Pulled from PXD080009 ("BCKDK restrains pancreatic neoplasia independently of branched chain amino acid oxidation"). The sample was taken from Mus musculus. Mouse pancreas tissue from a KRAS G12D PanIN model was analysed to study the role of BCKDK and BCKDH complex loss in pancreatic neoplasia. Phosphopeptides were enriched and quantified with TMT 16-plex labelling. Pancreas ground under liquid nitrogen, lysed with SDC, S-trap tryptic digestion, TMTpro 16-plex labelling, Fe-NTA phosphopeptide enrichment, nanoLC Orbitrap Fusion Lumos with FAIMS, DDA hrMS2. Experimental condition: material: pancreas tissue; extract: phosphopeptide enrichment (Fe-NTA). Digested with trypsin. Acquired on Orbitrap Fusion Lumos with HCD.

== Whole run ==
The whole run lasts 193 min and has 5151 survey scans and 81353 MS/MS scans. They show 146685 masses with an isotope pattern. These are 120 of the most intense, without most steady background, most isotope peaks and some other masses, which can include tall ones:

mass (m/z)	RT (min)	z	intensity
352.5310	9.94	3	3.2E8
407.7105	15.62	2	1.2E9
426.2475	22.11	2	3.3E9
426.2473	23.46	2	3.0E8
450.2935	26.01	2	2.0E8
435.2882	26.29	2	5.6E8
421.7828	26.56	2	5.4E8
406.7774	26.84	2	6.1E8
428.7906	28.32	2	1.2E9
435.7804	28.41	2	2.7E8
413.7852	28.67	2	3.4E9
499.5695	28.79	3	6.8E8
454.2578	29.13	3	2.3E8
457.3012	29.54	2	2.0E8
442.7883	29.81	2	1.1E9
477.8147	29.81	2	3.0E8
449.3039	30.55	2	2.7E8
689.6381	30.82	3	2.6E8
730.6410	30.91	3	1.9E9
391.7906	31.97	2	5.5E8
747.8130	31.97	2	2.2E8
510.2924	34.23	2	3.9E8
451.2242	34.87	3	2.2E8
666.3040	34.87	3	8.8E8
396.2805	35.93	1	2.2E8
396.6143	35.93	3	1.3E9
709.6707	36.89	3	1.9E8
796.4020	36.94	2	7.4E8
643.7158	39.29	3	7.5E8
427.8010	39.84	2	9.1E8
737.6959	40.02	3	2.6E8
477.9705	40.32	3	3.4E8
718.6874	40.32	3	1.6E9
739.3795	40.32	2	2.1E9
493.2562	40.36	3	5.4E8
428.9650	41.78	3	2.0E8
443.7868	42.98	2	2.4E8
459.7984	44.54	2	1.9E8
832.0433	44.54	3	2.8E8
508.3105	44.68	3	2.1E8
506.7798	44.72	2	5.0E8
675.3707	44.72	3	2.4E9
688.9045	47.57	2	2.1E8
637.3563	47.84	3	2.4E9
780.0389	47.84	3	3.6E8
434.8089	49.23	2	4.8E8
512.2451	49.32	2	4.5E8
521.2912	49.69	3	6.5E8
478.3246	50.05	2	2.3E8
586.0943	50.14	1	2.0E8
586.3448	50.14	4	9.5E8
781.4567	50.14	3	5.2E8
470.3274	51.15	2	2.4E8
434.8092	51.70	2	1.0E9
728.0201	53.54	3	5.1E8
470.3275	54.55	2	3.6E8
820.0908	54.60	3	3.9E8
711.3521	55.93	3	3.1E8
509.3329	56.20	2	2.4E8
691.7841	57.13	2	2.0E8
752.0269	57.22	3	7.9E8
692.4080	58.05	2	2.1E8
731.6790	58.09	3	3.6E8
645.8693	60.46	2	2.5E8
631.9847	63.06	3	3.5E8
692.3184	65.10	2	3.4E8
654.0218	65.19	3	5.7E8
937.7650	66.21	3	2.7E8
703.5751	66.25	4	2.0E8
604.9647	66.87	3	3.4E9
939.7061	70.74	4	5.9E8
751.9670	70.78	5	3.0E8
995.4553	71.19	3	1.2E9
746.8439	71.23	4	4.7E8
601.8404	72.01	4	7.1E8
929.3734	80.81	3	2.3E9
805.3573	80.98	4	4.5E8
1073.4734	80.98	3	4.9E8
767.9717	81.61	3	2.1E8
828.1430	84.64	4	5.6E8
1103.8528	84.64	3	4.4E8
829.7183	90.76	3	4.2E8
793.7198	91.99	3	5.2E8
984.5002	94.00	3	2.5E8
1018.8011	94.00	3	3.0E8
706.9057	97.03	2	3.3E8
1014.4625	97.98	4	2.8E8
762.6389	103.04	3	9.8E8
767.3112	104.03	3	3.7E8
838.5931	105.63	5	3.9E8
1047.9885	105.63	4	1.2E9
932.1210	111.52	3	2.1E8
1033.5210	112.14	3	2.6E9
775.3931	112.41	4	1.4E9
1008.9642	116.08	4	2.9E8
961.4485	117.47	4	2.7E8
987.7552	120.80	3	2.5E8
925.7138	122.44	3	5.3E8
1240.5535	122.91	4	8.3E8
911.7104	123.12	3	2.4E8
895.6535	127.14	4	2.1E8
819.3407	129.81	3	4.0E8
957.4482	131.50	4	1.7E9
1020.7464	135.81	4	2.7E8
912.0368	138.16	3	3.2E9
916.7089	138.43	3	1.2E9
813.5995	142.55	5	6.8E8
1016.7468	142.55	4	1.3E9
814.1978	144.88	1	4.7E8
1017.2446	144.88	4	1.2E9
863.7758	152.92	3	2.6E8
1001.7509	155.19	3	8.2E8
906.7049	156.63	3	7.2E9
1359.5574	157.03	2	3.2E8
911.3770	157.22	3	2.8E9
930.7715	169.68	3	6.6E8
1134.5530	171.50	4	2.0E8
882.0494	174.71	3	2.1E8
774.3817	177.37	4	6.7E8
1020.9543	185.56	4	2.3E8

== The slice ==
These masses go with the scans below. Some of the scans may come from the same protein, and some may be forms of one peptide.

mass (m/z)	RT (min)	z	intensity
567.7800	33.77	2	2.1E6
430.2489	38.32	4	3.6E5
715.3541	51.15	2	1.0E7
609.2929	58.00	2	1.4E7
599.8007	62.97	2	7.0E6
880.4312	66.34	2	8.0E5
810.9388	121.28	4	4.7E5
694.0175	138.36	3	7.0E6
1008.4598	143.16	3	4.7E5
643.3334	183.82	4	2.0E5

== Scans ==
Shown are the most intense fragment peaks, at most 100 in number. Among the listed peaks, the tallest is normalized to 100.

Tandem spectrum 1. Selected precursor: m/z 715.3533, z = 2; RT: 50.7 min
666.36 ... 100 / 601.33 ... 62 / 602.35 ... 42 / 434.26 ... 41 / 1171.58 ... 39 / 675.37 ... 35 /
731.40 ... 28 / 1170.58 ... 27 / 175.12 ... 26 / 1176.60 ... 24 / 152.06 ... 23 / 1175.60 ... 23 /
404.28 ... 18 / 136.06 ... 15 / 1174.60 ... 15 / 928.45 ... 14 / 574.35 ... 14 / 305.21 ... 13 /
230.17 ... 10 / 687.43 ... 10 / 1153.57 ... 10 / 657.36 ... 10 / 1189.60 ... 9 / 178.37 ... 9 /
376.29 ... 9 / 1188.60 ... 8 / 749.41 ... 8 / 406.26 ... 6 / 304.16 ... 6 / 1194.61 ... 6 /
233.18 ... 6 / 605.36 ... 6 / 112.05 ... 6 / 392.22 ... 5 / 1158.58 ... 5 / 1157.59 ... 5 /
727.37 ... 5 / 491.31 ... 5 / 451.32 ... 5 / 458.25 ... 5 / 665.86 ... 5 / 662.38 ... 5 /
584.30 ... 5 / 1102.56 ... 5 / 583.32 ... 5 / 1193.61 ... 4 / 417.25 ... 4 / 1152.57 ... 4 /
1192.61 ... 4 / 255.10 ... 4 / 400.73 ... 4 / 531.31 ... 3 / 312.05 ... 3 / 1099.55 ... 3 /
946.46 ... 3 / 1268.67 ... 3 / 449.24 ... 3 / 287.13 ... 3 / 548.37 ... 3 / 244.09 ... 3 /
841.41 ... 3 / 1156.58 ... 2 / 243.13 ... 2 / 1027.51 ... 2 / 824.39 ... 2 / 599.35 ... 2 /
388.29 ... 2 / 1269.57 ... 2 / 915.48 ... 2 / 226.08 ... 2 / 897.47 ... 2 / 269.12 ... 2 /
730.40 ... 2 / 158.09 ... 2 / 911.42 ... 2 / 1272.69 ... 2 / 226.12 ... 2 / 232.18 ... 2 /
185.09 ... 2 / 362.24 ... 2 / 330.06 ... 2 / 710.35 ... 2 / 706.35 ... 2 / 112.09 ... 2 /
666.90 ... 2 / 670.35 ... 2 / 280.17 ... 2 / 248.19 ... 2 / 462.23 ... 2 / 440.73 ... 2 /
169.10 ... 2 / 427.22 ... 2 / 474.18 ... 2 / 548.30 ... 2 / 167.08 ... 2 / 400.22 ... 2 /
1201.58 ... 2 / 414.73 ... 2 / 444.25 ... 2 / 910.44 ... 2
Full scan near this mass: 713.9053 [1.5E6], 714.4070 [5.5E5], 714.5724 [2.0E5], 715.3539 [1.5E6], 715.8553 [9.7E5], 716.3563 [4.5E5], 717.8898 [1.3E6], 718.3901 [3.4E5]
Possible sequences:
1) (+304.21)-VSNGS(+79.97)PSLER (confidence 0.99)
Peak assignments: y1 = 175.12, y2 = 304.16, y3 = 417.25, y5 = 601.33, b1 = 404.28, b2 = 491.31, b3 = 605.36, b4 = 662.38, y1-NH3 = 158.09, y2-NH3 = 287.13, y3-NH3 = 400.22, y5-H2O = 583.32, y5-NH3 = 584.30, y6-H3PO4 = 670.35, y7-H3PO4 = 727.37, y8-H3PO4 = 841.41, y9-H3PO4 = 928.45, b5-H3PO4 = 731.40, b7-H3PO4 = 915.48, a1 = 376.29, prec-H3PO4²⁺ = 666.36, prec-H2O²⁺ = 706.35, internal PSLE = 427.22, Imm-R-NH3 = 112.09, intact tag = 305.21

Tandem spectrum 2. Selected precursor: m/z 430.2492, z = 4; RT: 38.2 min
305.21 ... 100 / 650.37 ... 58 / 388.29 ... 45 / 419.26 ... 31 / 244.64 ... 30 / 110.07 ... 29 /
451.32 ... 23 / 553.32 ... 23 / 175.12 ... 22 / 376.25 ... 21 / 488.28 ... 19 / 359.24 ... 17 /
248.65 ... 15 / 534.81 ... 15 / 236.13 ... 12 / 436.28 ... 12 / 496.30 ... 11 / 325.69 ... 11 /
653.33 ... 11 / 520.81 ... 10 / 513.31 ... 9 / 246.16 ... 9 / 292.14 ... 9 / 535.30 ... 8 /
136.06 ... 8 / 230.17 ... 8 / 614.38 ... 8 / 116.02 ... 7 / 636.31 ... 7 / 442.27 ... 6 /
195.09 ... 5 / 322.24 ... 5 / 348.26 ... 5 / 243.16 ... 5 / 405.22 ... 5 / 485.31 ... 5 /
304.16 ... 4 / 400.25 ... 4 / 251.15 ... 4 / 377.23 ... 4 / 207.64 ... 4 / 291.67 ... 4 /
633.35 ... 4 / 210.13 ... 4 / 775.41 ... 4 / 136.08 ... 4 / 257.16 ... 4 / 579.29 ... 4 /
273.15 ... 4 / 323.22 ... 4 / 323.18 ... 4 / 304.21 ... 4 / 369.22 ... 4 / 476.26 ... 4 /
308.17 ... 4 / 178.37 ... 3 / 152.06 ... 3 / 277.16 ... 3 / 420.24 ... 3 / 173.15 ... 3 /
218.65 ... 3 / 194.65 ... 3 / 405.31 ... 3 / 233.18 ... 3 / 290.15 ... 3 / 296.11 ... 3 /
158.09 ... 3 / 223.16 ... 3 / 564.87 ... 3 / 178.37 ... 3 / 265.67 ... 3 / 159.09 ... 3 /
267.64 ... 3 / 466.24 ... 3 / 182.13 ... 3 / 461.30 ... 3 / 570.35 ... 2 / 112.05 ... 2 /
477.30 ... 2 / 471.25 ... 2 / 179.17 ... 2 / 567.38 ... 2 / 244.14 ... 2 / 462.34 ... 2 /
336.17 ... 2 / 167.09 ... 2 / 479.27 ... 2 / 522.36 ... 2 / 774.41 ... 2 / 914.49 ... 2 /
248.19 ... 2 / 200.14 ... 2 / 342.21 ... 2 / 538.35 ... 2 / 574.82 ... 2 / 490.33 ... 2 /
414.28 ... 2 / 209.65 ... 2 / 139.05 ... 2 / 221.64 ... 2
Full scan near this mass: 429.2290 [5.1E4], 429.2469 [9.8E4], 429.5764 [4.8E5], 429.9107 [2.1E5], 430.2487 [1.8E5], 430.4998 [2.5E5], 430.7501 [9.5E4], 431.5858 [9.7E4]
Possible sequences:
1) (+304.21)-NC(+57.02)GK(+304.21)PGHLAR (confidence 0.99)
Peak assignments: y1 = 175.12, y2 = 246.16, y3 = 359.24, y4 = 496.30, y4²⁺ = 248.65, y5 = 553.32, y5²⁺ = 277.16, y6 = 650.37, y6²⁺ = 325.69, y8²⁺ = 570.35, b1 = 419.26, b2 = 579.29, b3 = 636.31, b4²⁺ = 534.81, y1-NH3 = 158.09, y3-NH3 = 342.21, y4-NH3 = 479.27, y6-NH3 = 633.35, b5-NH3²⁺ = 574.82, internal PGH = 292.14, internal GHL = 308.17, internal PGHL = 405.22, internal PGHLA = 476.26, Imm-H = 110.07, intact tag = 305.21

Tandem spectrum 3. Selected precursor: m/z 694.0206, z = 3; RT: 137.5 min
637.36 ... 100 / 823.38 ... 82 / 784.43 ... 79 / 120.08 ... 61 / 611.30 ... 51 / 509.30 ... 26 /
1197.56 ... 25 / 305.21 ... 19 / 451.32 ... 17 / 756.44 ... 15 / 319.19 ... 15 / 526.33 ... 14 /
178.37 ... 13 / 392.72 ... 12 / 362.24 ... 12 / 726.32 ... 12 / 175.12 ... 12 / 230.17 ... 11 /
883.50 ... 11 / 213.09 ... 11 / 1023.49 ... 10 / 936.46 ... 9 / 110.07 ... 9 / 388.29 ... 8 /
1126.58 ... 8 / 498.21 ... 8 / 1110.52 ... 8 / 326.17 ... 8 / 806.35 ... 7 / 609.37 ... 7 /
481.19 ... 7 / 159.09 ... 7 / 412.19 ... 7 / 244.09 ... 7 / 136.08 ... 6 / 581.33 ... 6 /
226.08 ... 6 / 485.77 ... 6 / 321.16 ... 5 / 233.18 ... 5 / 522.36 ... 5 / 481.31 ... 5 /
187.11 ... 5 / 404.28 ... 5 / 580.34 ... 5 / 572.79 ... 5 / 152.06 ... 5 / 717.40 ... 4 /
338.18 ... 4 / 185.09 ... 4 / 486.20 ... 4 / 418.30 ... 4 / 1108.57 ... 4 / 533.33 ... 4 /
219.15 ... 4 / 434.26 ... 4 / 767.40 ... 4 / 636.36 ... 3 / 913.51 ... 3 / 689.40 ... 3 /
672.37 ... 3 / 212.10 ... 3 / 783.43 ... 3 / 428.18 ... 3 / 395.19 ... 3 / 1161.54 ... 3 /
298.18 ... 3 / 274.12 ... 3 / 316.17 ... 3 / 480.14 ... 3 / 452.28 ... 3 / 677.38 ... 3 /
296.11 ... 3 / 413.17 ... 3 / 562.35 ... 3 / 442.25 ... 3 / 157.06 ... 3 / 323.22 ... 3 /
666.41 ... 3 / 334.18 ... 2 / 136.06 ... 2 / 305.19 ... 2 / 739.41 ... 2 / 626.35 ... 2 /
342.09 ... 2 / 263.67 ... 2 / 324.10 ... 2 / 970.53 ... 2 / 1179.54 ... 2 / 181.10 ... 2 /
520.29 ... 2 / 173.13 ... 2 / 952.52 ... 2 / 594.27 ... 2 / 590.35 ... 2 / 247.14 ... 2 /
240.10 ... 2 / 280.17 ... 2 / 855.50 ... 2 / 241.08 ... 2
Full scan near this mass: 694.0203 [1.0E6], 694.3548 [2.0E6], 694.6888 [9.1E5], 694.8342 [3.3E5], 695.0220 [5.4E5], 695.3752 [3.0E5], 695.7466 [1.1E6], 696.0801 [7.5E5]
Possible sequences:
1) (+304.21)-GFQFVSSSLPDIC(+57.02)YR (confidence 0.99)
Peak assignments: y1 = 175.12, y2 = 338.18, y3 = 498.21, y4 = 611.30, y5 = 726.32, y6 = 823.38, y6²⁺ = 412.19, y7 = 936.46, y8 = 1023.49, y9 = 1110.52, y10 = 1197.56, b1 = 362.24, b2 = 509.30, b3 = 637.36, b4 = 784.43, b5 = 883.50, b6 = 970.53, y2-NH3 = 321.16, y3-NH3 = 481.19, y4-NH3 = 594.27, y6-NH3 = 806.35, y10-H2O = 1179.54, b4-NH3 = 767.40, b6-H2O = 952.52, b8-H2O = 1126.58, a2 = 481.31, a3 = 609.37, a4 = 756.44, a5 = 855.50, internal PD-CO = 185.09, internal VS = 187.11, internal PD = 213.09, internal FV-CO = 219.15, internal FV = 247.14, internal IC(+57.02) = 274.12, internal SLP-H2O = 280.17, internal C(+57.02)Y-CO = 296.11, internal SLP = 298.18, internal FVS-H2O = 316.17, internal C(+57.02)Y = 324.10, internal LPD = 326.17, internal FVS = 334.18, internal PDIC(+57.02) = 486.20, Imm-F = 120.08, Imm-Y = 136.08, intact tag = 305.21

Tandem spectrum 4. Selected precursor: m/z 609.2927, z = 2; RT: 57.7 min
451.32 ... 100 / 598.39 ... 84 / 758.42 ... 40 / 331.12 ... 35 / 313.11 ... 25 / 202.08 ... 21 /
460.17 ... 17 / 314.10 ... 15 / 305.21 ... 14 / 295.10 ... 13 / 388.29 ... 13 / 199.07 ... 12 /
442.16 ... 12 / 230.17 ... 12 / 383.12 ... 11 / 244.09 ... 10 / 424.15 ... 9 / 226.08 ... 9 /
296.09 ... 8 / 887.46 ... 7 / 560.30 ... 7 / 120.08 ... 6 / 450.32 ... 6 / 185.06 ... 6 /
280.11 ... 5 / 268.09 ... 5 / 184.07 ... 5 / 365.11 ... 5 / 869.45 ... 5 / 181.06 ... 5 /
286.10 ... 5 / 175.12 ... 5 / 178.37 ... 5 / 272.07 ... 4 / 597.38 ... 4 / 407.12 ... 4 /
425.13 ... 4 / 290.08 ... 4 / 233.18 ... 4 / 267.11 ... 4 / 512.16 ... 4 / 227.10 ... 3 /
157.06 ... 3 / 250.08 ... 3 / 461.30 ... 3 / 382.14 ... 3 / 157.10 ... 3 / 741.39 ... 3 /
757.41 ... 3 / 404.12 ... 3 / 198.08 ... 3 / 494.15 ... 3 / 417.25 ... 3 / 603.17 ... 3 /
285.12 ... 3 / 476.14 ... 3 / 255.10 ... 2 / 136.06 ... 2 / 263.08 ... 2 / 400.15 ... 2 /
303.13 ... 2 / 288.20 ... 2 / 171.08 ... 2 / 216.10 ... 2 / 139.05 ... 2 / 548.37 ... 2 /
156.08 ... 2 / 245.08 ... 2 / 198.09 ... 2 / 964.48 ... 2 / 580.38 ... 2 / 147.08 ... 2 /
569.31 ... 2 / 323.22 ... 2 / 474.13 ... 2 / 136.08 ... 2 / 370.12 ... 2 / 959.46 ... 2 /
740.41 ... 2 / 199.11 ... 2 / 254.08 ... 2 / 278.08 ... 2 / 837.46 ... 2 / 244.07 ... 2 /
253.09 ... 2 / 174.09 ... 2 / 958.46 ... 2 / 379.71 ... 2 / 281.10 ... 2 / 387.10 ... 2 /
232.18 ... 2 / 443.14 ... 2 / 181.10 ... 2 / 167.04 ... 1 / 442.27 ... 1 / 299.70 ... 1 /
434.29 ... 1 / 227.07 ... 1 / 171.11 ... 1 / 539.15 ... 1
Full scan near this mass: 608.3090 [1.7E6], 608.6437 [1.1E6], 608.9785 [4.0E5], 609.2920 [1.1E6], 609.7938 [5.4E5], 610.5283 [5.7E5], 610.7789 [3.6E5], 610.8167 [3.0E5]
Possible sequences:
1) (+42.01)-SSNEC(+57.02)FK(+304.21) (confidence 0.95)
Peak assignments: y1 = 451.32, y2 = 598.39, y3 = 758.42, y4 = 887.46, b3 = 331.12, b4 = 460.17, y1-NH3 = 434.29, y2-H2O = 580.38, y3-H2O = 740.41, y3-NH3 = 741.39, y4-H2O = 869.45, b2-H2O = 199.07, b3-H2O = 313.11, b3-NH3 = 314.10, b4-H2O = 442.16, b4-NH3 = 443.14, b5-NH3 = 603.17, a3 = 303.13, internal SN-CO = 174.09, internal SN-H2O = 184.07, internal SN = 202.08, internal NE-CO = 216.10, internal NE-H2O = 226.08, internal NE = 244.09, internal EC(+57.02)-H2O = 272.07, internal EC(+57.02) = 290.08, internal NEC(+57.02) = 404.12, Imm-F = 120.08, intact tag = 305.21

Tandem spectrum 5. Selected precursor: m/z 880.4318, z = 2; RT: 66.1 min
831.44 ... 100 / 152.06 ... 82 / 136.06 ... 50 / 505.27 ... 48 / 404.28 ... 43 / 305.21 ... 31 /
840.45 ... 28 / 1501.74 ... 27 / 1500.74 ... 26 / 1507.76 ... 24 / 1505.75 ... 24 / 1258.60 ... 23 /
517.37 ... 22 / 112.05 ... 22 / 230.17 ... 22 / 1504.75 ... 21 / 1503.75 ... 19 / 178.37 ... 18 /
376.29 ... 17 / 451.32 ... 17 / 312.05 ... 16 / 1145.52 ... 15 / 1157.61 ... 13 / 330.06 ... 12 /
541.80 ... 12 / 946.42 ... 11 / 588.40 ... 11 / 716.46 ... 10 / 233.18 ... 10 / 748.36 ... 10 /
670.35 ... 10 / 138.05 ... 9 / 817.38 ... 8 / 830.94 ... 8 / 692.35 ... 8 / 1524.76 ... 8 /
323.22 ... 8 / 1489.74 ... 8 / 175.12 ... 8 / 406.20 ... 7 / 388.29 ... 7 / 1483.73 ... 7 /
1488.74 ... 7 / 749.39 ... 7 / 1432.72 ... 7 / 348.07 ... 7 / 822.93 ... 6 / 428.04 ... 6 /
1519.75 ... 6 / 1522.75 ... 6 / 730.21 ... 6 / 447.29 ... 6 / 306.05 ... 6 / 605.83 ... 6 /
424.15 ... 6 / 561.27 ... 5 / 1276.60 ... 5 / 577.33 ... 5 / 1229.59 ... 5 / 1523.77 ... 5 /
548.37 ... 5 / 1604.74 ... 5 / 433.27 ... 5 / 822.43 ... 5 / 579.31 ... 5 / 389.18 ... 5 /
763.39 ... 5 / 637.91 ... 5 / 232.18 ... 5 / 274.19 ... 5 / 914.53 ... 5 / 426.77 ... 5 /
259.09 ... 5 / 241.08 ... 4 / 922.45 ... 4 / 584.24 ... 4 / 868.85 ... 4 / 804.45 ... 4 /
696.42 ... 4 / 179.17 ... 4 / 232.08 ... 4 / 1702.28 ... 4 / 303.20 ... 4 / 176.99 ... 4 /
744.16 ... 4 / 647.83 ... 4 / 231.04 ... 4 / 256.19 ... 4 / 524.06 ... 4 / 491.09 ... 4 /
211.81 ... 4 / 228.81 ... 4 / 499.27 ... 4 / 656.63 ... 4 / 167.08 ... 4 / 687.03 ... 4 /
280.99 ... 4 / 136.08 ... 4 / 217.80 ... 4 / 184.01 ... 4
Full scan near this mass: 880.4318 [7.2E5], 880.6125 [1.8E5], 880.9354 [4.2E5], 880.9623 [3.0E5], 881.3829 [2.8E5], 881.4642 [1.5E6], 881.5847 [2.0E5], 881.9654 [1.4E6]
Possible sequences:
1) (+304.21)-VLAQES(+79.97)QDVSGSR (confidence 0.99)
Peak assignments: y1 = 175.12, y4 = 406.20, y5 = 505.27, y7 = 748.36, b1 = 404.28, b2 = 517.37, b3 = 588.40, b4 = 716.46, y4-NH3 = 389.18, y8-H3PO4 = 817.38, y9-H3PO4 = 946.42, y11-H3PO4 = 1145.52, y12-H3PO4 = 1258.60, b6-H3PO4 = 914.53, b8-H3PO4 = 1157.61, a1 = 376.29, prec-H3PO4²⁺ = 831.44, intact tag = 305.21

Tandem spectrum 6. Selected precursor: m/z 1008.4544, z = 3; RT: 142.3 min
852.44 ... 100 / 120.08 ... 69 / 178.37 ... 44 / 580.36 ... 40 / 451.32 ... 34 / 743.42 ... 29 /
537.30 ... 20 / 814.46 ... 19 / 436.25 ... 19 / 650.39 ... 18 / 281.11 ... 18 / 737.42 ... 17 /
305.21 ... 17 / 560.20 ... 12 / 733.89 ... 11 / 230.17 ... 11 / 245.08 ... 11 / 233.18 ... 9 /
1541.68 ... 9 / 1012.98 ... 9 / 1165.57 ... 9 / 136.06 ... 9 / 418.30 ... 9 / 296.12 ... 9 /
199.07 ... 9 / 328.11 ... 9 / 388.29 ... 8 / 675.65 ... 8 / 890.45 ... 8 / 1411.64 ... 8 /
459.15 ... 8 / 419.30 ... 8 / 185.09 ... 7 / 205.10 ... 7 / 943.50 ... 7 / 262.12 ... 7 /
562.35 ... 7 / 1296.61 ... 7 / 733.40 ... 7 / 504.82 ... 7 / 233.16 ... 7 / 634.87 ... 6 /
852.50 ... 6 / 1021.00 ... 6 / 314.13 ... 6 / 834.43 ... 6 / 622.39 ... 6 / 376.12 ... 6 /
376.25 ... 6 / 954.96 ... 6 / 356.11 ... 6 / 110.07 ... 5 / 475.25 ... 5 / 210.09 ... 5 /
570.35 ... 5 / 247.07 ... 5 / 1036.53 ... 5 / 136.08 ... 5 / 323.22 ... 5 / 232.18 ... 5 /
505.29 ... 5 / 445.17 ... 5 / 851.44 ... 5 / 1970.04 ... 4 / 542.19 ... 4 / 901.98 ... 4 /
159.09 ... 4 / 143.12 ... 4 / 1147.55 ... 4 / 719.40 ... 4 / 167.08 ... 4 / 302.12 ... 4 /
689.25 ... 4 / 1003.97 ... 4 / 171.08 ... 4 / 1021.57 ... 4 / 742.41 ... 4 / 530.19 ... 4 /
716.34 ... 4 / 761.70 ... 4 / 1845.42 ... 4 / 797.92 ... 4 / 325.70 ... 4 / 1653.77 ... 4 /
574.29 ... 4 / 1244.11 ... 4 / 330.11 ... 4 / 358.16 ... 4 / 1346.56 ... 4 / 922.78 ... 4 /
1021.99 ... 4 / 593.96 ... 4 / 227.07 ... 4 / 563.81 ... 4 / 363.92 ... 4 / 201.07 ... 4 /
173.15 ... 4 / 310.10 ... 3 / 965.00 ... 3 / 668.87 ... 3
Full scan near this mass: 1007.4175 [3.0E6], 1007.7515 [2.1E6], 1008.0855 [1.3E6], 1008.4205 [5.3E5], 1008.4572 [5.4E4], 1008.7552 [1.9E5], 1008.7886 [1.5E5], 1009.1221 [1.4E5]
Possible sequences:
1) (+304.21)-MTLSDPSEMDELMS(+79.97)EEAYEK(+304.21) (confidence 0.99)
Peak assignments: y1 = 451.32, y2 = 580.36, y3 = 743.42, y4 = 814.46, y5 = 943.50, b1 = 436.25, b2 = 537.30, b3 = 650.39, b4 = 737.42, b5 = 852.44, b7 = 1036.53, b8 = 1165.57, b9 = 1296.61, b10 = 1411.64, b12 = 1653.77, y2-H2O = 562.35, b4-H2O = 719.40, b5-H2O = 834.43, b8-H2O = 1147.55, a3 = 622.39, internal PSE-H2O = 296.12, internal PSE = 314.13, internal DEL = 358.16, internal EMD = 376.12, internal PSEM = 445.17, internal PSEMD = 560.20, internal PSEMDE = 689.25, Imm-Y = 136.08, intact tag = 305.21

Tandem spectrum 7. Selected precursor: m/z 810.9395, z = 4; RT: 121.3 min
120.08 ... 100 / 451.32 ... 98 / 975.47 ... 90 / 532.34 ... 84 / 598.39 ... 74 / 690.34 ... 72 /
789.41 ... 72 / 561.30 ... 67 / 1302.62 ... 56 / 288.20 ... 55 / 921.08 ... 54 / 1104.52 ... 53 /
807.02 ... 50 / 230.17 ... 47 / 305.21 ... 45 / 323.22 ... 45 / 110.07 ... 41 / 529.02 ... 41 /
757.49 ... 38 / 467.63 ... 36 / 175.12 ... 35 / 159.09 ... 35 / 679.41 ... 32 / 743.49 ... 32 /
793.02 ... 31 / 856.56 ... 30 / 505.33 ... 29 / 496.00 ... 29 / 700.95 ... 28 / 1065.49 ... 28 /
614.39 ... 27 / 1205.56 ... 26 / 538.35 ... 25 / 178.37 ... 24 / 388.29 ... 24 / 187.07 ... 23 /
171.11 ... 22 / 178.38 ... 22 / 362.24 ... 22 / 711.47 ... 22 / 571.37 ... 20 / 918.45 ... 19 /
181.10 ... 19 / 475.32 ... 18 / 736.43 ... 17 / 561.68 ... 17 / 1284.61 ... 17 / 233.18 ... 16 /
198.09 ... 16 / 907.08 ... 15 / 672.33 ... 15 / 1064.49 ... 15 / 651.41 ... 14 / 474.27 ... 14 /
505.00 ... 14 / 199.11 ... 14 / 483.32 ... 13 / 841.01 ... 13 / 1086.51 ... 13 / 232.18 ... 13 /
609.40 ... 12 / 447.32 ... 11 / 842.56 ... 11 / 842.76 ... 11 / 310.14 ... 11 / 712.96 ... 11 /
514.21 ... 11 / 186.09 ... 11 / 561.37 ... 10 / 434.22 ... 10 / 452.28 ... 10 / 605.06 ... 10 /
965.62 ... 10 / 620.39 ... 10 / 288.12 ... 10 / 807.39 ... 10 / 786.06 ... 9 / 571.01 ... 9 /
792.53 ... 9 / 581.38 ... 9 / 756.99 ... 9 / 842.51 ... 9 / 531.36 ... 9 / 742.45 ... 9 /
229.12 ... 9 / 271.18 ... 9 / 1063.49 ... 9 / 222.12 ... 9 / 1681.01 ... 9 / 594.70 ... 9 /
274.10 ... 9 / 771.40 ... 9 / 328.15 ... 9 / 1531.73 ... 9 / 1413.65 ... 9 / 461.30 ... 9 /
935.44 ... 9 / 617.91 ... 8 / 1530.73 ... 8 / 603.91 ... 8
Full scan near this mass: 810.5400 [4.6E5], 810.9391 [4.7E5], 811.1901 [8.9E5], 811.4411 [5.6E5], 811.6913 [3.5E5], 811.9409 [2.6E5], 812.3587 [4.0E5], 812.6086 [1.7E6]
Possible sequences:
1) (+304.21)-LK(+304.21)DRLPS(+79.97)IVVEPTEGEVESGELR (confidence 0.99)
Peak assignments: y1 = 175.12, y2 = 288.20, y4 = 474.27, y5 = 561.30, y6 = 690.34, y7 = 789.41, y8 = 918.45, y9 = 975.47, y10 = 1104.52, y11 = 1205.56, y12 = 1302.62, y14 = 1530.73, b3 = 965.62, b3²⁺ = 483.32, b4²⁺ = 561.37, b5²⁺ = 617.91, b9³⁺ = 571.01, y2-NH3 = 271.18, y6-H2O = 672.33, y7-H2O = 771.40, y10-H2O = 1086.51, y12-H2O = 1284.61, y13-H2O = 1413.65, b5-NH3²⁺ = 609.40, b7-H3PO4²⁺ = 700.95, b8-H3PO4²⁺ = 757.49, b9-H3PO4²⁺ = 807.02, b10-H3PO4²⁺ = 856.56, b11-H3PO4²⁺ = 921.08, internal ESG = 274.10, internal TEG = 288.12, internal EPT-H2O = 310.14, internal EPT = 328.15, internal PTEGE = 514.21, intact tag = 305.21, y14 isotope = 1531.73

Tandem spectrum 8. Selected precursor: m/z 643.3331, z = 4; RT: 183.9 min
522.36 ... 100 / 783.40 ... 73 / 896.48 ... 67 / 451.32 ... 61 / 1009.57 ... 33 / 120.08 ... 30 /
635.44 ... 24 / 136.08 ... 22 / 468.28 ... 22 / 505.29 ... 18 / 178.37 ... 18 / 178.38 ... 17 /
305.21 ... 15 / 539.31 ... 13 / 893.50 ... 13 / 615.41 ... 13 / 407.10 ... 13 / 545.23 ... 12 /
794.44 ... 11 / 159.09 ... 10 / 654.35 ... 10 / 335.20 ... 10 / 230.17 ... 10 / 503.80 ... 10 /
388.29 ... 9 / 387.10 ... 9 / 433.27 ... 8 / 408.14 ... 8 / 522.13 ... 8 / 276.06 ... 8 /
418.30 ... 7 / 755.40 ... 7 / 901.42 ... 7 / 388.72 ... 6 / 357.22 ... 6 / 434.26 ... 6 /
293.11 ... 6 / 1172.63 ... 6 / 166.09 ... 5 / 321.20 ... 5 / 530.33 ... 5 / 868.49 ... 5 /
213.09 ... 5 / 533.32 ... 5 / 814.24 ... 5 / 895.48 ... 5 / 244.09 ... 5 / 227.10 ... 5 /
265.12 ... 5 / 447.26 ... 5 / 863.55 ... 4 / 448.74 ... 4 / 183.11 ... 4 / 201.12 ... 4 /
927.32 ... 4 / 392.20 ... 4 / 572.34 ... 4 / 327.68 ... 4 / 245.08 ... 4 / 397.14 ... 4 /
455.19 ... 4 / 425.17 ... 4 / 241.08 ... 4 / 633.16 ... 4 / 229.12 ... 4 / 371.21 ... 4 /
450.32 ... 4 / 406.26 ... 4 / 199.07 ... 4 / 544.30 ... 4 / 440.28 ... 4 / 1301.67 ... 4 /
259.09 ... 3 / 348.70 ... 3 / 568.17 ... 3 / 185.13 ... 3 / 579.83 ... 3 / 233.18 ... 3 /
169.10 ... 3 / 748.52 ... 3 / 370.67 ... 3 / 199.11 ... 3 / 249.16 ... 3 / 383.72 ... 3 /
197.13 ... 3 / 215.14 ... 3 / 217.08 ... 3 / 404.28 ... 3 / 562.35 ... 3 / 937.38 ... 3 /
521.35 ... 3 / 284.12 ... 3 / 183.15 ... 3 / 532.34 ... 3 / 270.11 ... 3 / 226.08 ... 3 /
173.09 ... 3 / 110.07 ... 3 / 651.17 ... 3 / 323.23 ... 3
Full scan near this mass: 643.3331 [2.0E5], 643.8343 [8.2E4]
Possible sequences:
1) (+304.21)-YWELIYEDC(+57.02)MDLIAK(+304.21) (confidence 0.99)
Peak assignments: y1 = 451.32, y2 = 522.36, y3 = 635.44, y4 = 748.52, y5 = 863.55, b1 = 468.28, b2 = 654.35, b3 = 783.40, b4 = 896.48, b5 = 1009.57, b6 = 1172.63, b7 = 1301.67, a1 = 440.28, a3 = 755.40, a4 = 868.49, internal IA = 185.13, internal DL-CO = 201.12, internal ED-CO = 217.08, internal DL = 229.12, internal ED = 245.08, internal YE-CO = 265.12, internal DC(+57.02) = 276.06, internal YE = 293.11, internal DC(+57.02)M = 407.10, internal YED = 408.14, internal DC(+57.02)MD = 522.13, internal YEDC(+57.02) = 568.17, Imm-Y = 136.08, Imm-W = 159.09, intact tag = 305.21

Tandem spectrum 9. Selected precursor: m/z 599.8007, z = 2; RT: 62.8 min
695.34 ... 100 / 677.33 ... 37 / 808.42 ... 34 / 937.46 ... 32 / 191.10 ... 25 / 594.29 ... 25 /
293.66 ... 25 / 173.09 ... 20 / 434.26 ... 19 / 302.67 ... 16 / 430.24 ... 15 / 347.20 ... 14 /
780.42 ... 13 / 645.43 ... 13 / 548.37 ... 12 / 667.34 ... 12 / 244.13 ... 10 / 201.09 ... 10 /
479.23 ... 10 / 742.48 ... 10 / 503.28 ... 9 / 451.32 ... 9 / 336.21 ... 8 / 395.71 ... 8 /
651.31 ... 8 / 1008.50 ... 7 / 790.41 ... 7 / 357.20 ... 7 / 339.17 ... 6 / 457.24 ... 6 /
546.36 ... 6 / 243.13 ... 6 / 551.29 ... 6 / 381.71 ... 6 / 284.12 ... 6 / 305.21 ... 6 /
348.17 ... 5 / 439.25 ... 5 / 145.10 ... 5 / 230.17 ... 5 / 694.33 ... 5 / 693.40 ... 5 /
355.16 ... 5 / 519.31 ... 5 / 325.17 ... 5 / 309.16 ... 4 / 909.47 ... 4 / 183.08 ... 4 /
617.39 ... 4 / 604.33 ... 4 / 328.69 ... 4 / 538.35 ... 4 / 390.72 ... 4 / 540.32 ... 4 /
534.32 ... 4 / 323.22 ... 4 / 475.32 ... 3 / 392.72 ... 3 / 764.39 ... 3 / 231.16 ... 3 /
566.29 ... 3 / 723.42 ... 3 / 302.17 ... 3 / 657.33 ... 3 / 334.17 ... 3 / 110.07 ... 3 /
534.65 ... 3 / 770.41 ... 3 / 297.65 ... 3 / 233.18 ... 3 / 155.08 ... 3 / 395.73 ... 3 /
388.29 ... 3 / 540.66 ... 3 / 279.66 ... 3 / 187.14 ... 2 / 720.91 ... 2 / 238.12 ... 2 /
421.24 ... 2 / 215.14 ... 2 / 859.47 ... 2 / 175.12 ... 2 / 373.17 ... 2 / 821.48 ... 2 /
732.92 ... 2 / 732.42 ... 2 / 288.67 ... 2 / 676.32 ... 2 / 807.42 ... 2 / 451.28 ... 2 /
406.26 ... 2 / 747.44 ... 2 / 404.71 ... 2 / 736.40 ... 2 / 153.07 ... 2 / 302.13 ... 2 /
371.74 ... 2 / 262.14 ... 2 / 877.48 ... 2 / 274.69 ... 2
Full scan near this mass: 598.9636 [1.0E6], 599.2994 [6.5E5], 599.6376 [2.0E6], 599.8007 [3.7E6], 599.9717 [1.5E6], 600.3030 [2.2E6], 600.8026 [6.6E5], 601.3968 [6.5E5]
Possible sequences:
1) (+304.21)-EC(+57.02)TIEATA (confidence 0.99)
Peak assignments: y2 = 191.10, y3 = 262.14, b1 = 434.26, b2 = 594.29, b3 = 695.34, b4 = 808.42, b5 = 937.46, b6 = 1008.50, y2-H2O = 173.09, y3-H2O = 244.13, y4-H2O = 373.17, b3-H2O = 677.33, b4-H2O = 790.41, a1 = 406.26, a2 = 566.29, a3 = 667.34, a4 = 780.42, a5 = 909.47, internal EA-H2O = 183.08, internal TI-CO = 187.14, internal EA = 201.09, internal TI = 215.14, internal IE = 243.13, internal EAT-H2O = 284.12, internal EAT = 302.13, intact tag = 305.21

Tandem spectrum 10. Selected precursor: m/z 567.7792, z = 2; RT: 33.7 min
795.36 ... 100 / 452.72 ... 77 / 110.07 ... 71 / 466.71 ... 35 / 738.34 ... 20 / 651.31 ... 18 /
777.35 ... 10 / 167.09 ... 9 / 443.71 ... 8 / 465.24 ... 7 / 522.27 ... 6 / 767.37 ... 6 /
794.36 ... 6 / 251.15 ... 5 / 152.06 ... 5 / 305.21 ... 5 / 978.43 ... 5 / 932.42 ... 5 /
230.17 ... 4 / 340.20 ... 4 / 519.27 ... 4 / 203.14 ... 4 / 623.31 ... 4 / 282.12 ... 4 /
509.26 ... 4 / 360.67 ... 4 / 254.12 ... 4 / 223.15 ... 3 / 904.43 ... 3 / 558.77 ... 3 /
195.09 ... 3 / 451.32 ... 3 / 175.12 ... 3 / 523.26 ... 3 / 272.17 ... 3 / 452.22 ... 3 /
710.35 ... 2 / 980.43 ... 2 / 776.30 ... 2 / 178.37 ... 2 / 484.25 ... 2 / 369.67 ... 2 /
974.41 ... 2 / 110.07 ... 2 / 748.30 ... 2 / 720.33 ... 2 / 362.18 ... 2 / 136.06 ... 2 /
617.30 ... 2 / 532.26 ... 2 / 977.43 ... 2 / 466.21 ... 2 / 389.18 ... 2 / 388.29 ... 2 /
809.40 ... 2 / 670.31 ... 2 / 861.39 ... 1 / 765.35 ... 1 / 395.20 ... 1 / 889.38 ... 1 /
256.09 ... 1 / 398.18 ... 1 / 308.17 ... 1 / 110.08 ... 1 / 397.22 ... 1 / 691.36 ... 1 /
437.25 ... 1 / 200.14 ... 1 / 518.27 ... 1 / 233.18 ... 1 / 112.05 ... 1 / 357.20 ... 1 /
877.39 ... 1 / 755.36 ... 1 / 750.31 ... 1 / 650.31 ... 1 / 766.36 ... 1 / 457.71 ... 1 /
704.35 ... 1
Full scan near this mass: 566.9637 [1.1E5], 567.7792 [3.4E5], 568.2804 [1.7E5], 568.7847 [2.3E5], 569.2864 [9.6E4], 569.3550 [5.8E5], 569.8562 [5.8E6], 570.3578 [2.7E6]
Possible sequences:
1) (+304.21)-C(+57.02)GESGHLA (confidence 0.99)
Peak assignments: y2 = 203.14, y3 = 340.20, y4 = 397.22, y5 = 484.25, y7 = 670.31, b1 = 465.24, b2 = 522.27, b3 = 651.31, b4 = 738.34, b5 = 795.36, b6 = 932.42, b6²⁺ = 466.71, b7²⁺ = 523.26, b4-H2O = 720.33, b5-H2O = 777.35, b6-H2O²⁺ = 457.71, a1 = 437.25, a3 = 623.31, a4 = 710.35, a5 = 767.37, a6 = 904.43, prec-H2O²⁺ = 558.77, internal GH-CO = 167.09, internal GH = 195.09, internal HL-CO = 223.15, internal HL = 251.15, internal SGH = 282.12, internal GHL = 308.17, internal SGHL = 395.20, Imm-H = 110.07, intact tag = 305.21

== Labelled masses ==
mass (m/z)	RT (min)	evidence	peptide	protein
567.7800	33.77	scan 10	(+304.21)-C(+57.02)GESGHLA	Cnbp
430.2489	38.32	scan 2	(+304.21)-NC(+57.02)GK(+304.21)PGHLAR	Cnbp
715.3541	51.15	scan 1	(+304.21)-VSNGS(+79.97)PSLER	Cdkn1b
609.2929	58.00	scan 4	(+42.01)-SSNEC(+57.02)FK(+304.21)	Cnbp
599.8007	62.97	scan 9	(+304.21)-EC(+57.02)TIEATA	Cnbp
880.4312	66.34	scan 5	(+304.21)-VLAQES(+79.97)QDVSGSR	Cdkn1b
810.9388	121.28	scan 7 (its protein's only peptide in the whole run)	(+304.21)-LK(+304.21)DRLPS(+79.97)IVVEPTEGEVESGELR	Lbh (rests on one peptide)
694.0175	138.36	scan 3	(+304.21)-GFQFVSSSLPDIC(+57.02)YR	Cnbp
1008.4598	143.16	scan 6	(+304.21)-MTLSDPSEMDELMS(+79.97)EEAYEK(+304.21)	Gcsh
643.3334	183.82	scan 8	(+304.21)-YWELIYEDC(+57.02)MDLIAK(+304.21)	Cs

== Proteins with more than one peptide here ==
- Scans 1 and 5: 2 peptides of Cyclin-dependent kinase inhibitor 1B (Cdkn1b, P46414). These scans cover residues 6-15 and 101-113 of its 197 residues.
- Scans 2, 3, 4, 9 and 10: 5 peptides of CCHC-type zinc finger nucleic acid binding protein (Cnbp, P53996). These scans cover residues 2-8, 42-64, 101-110 and 171-178 of its 178 residues.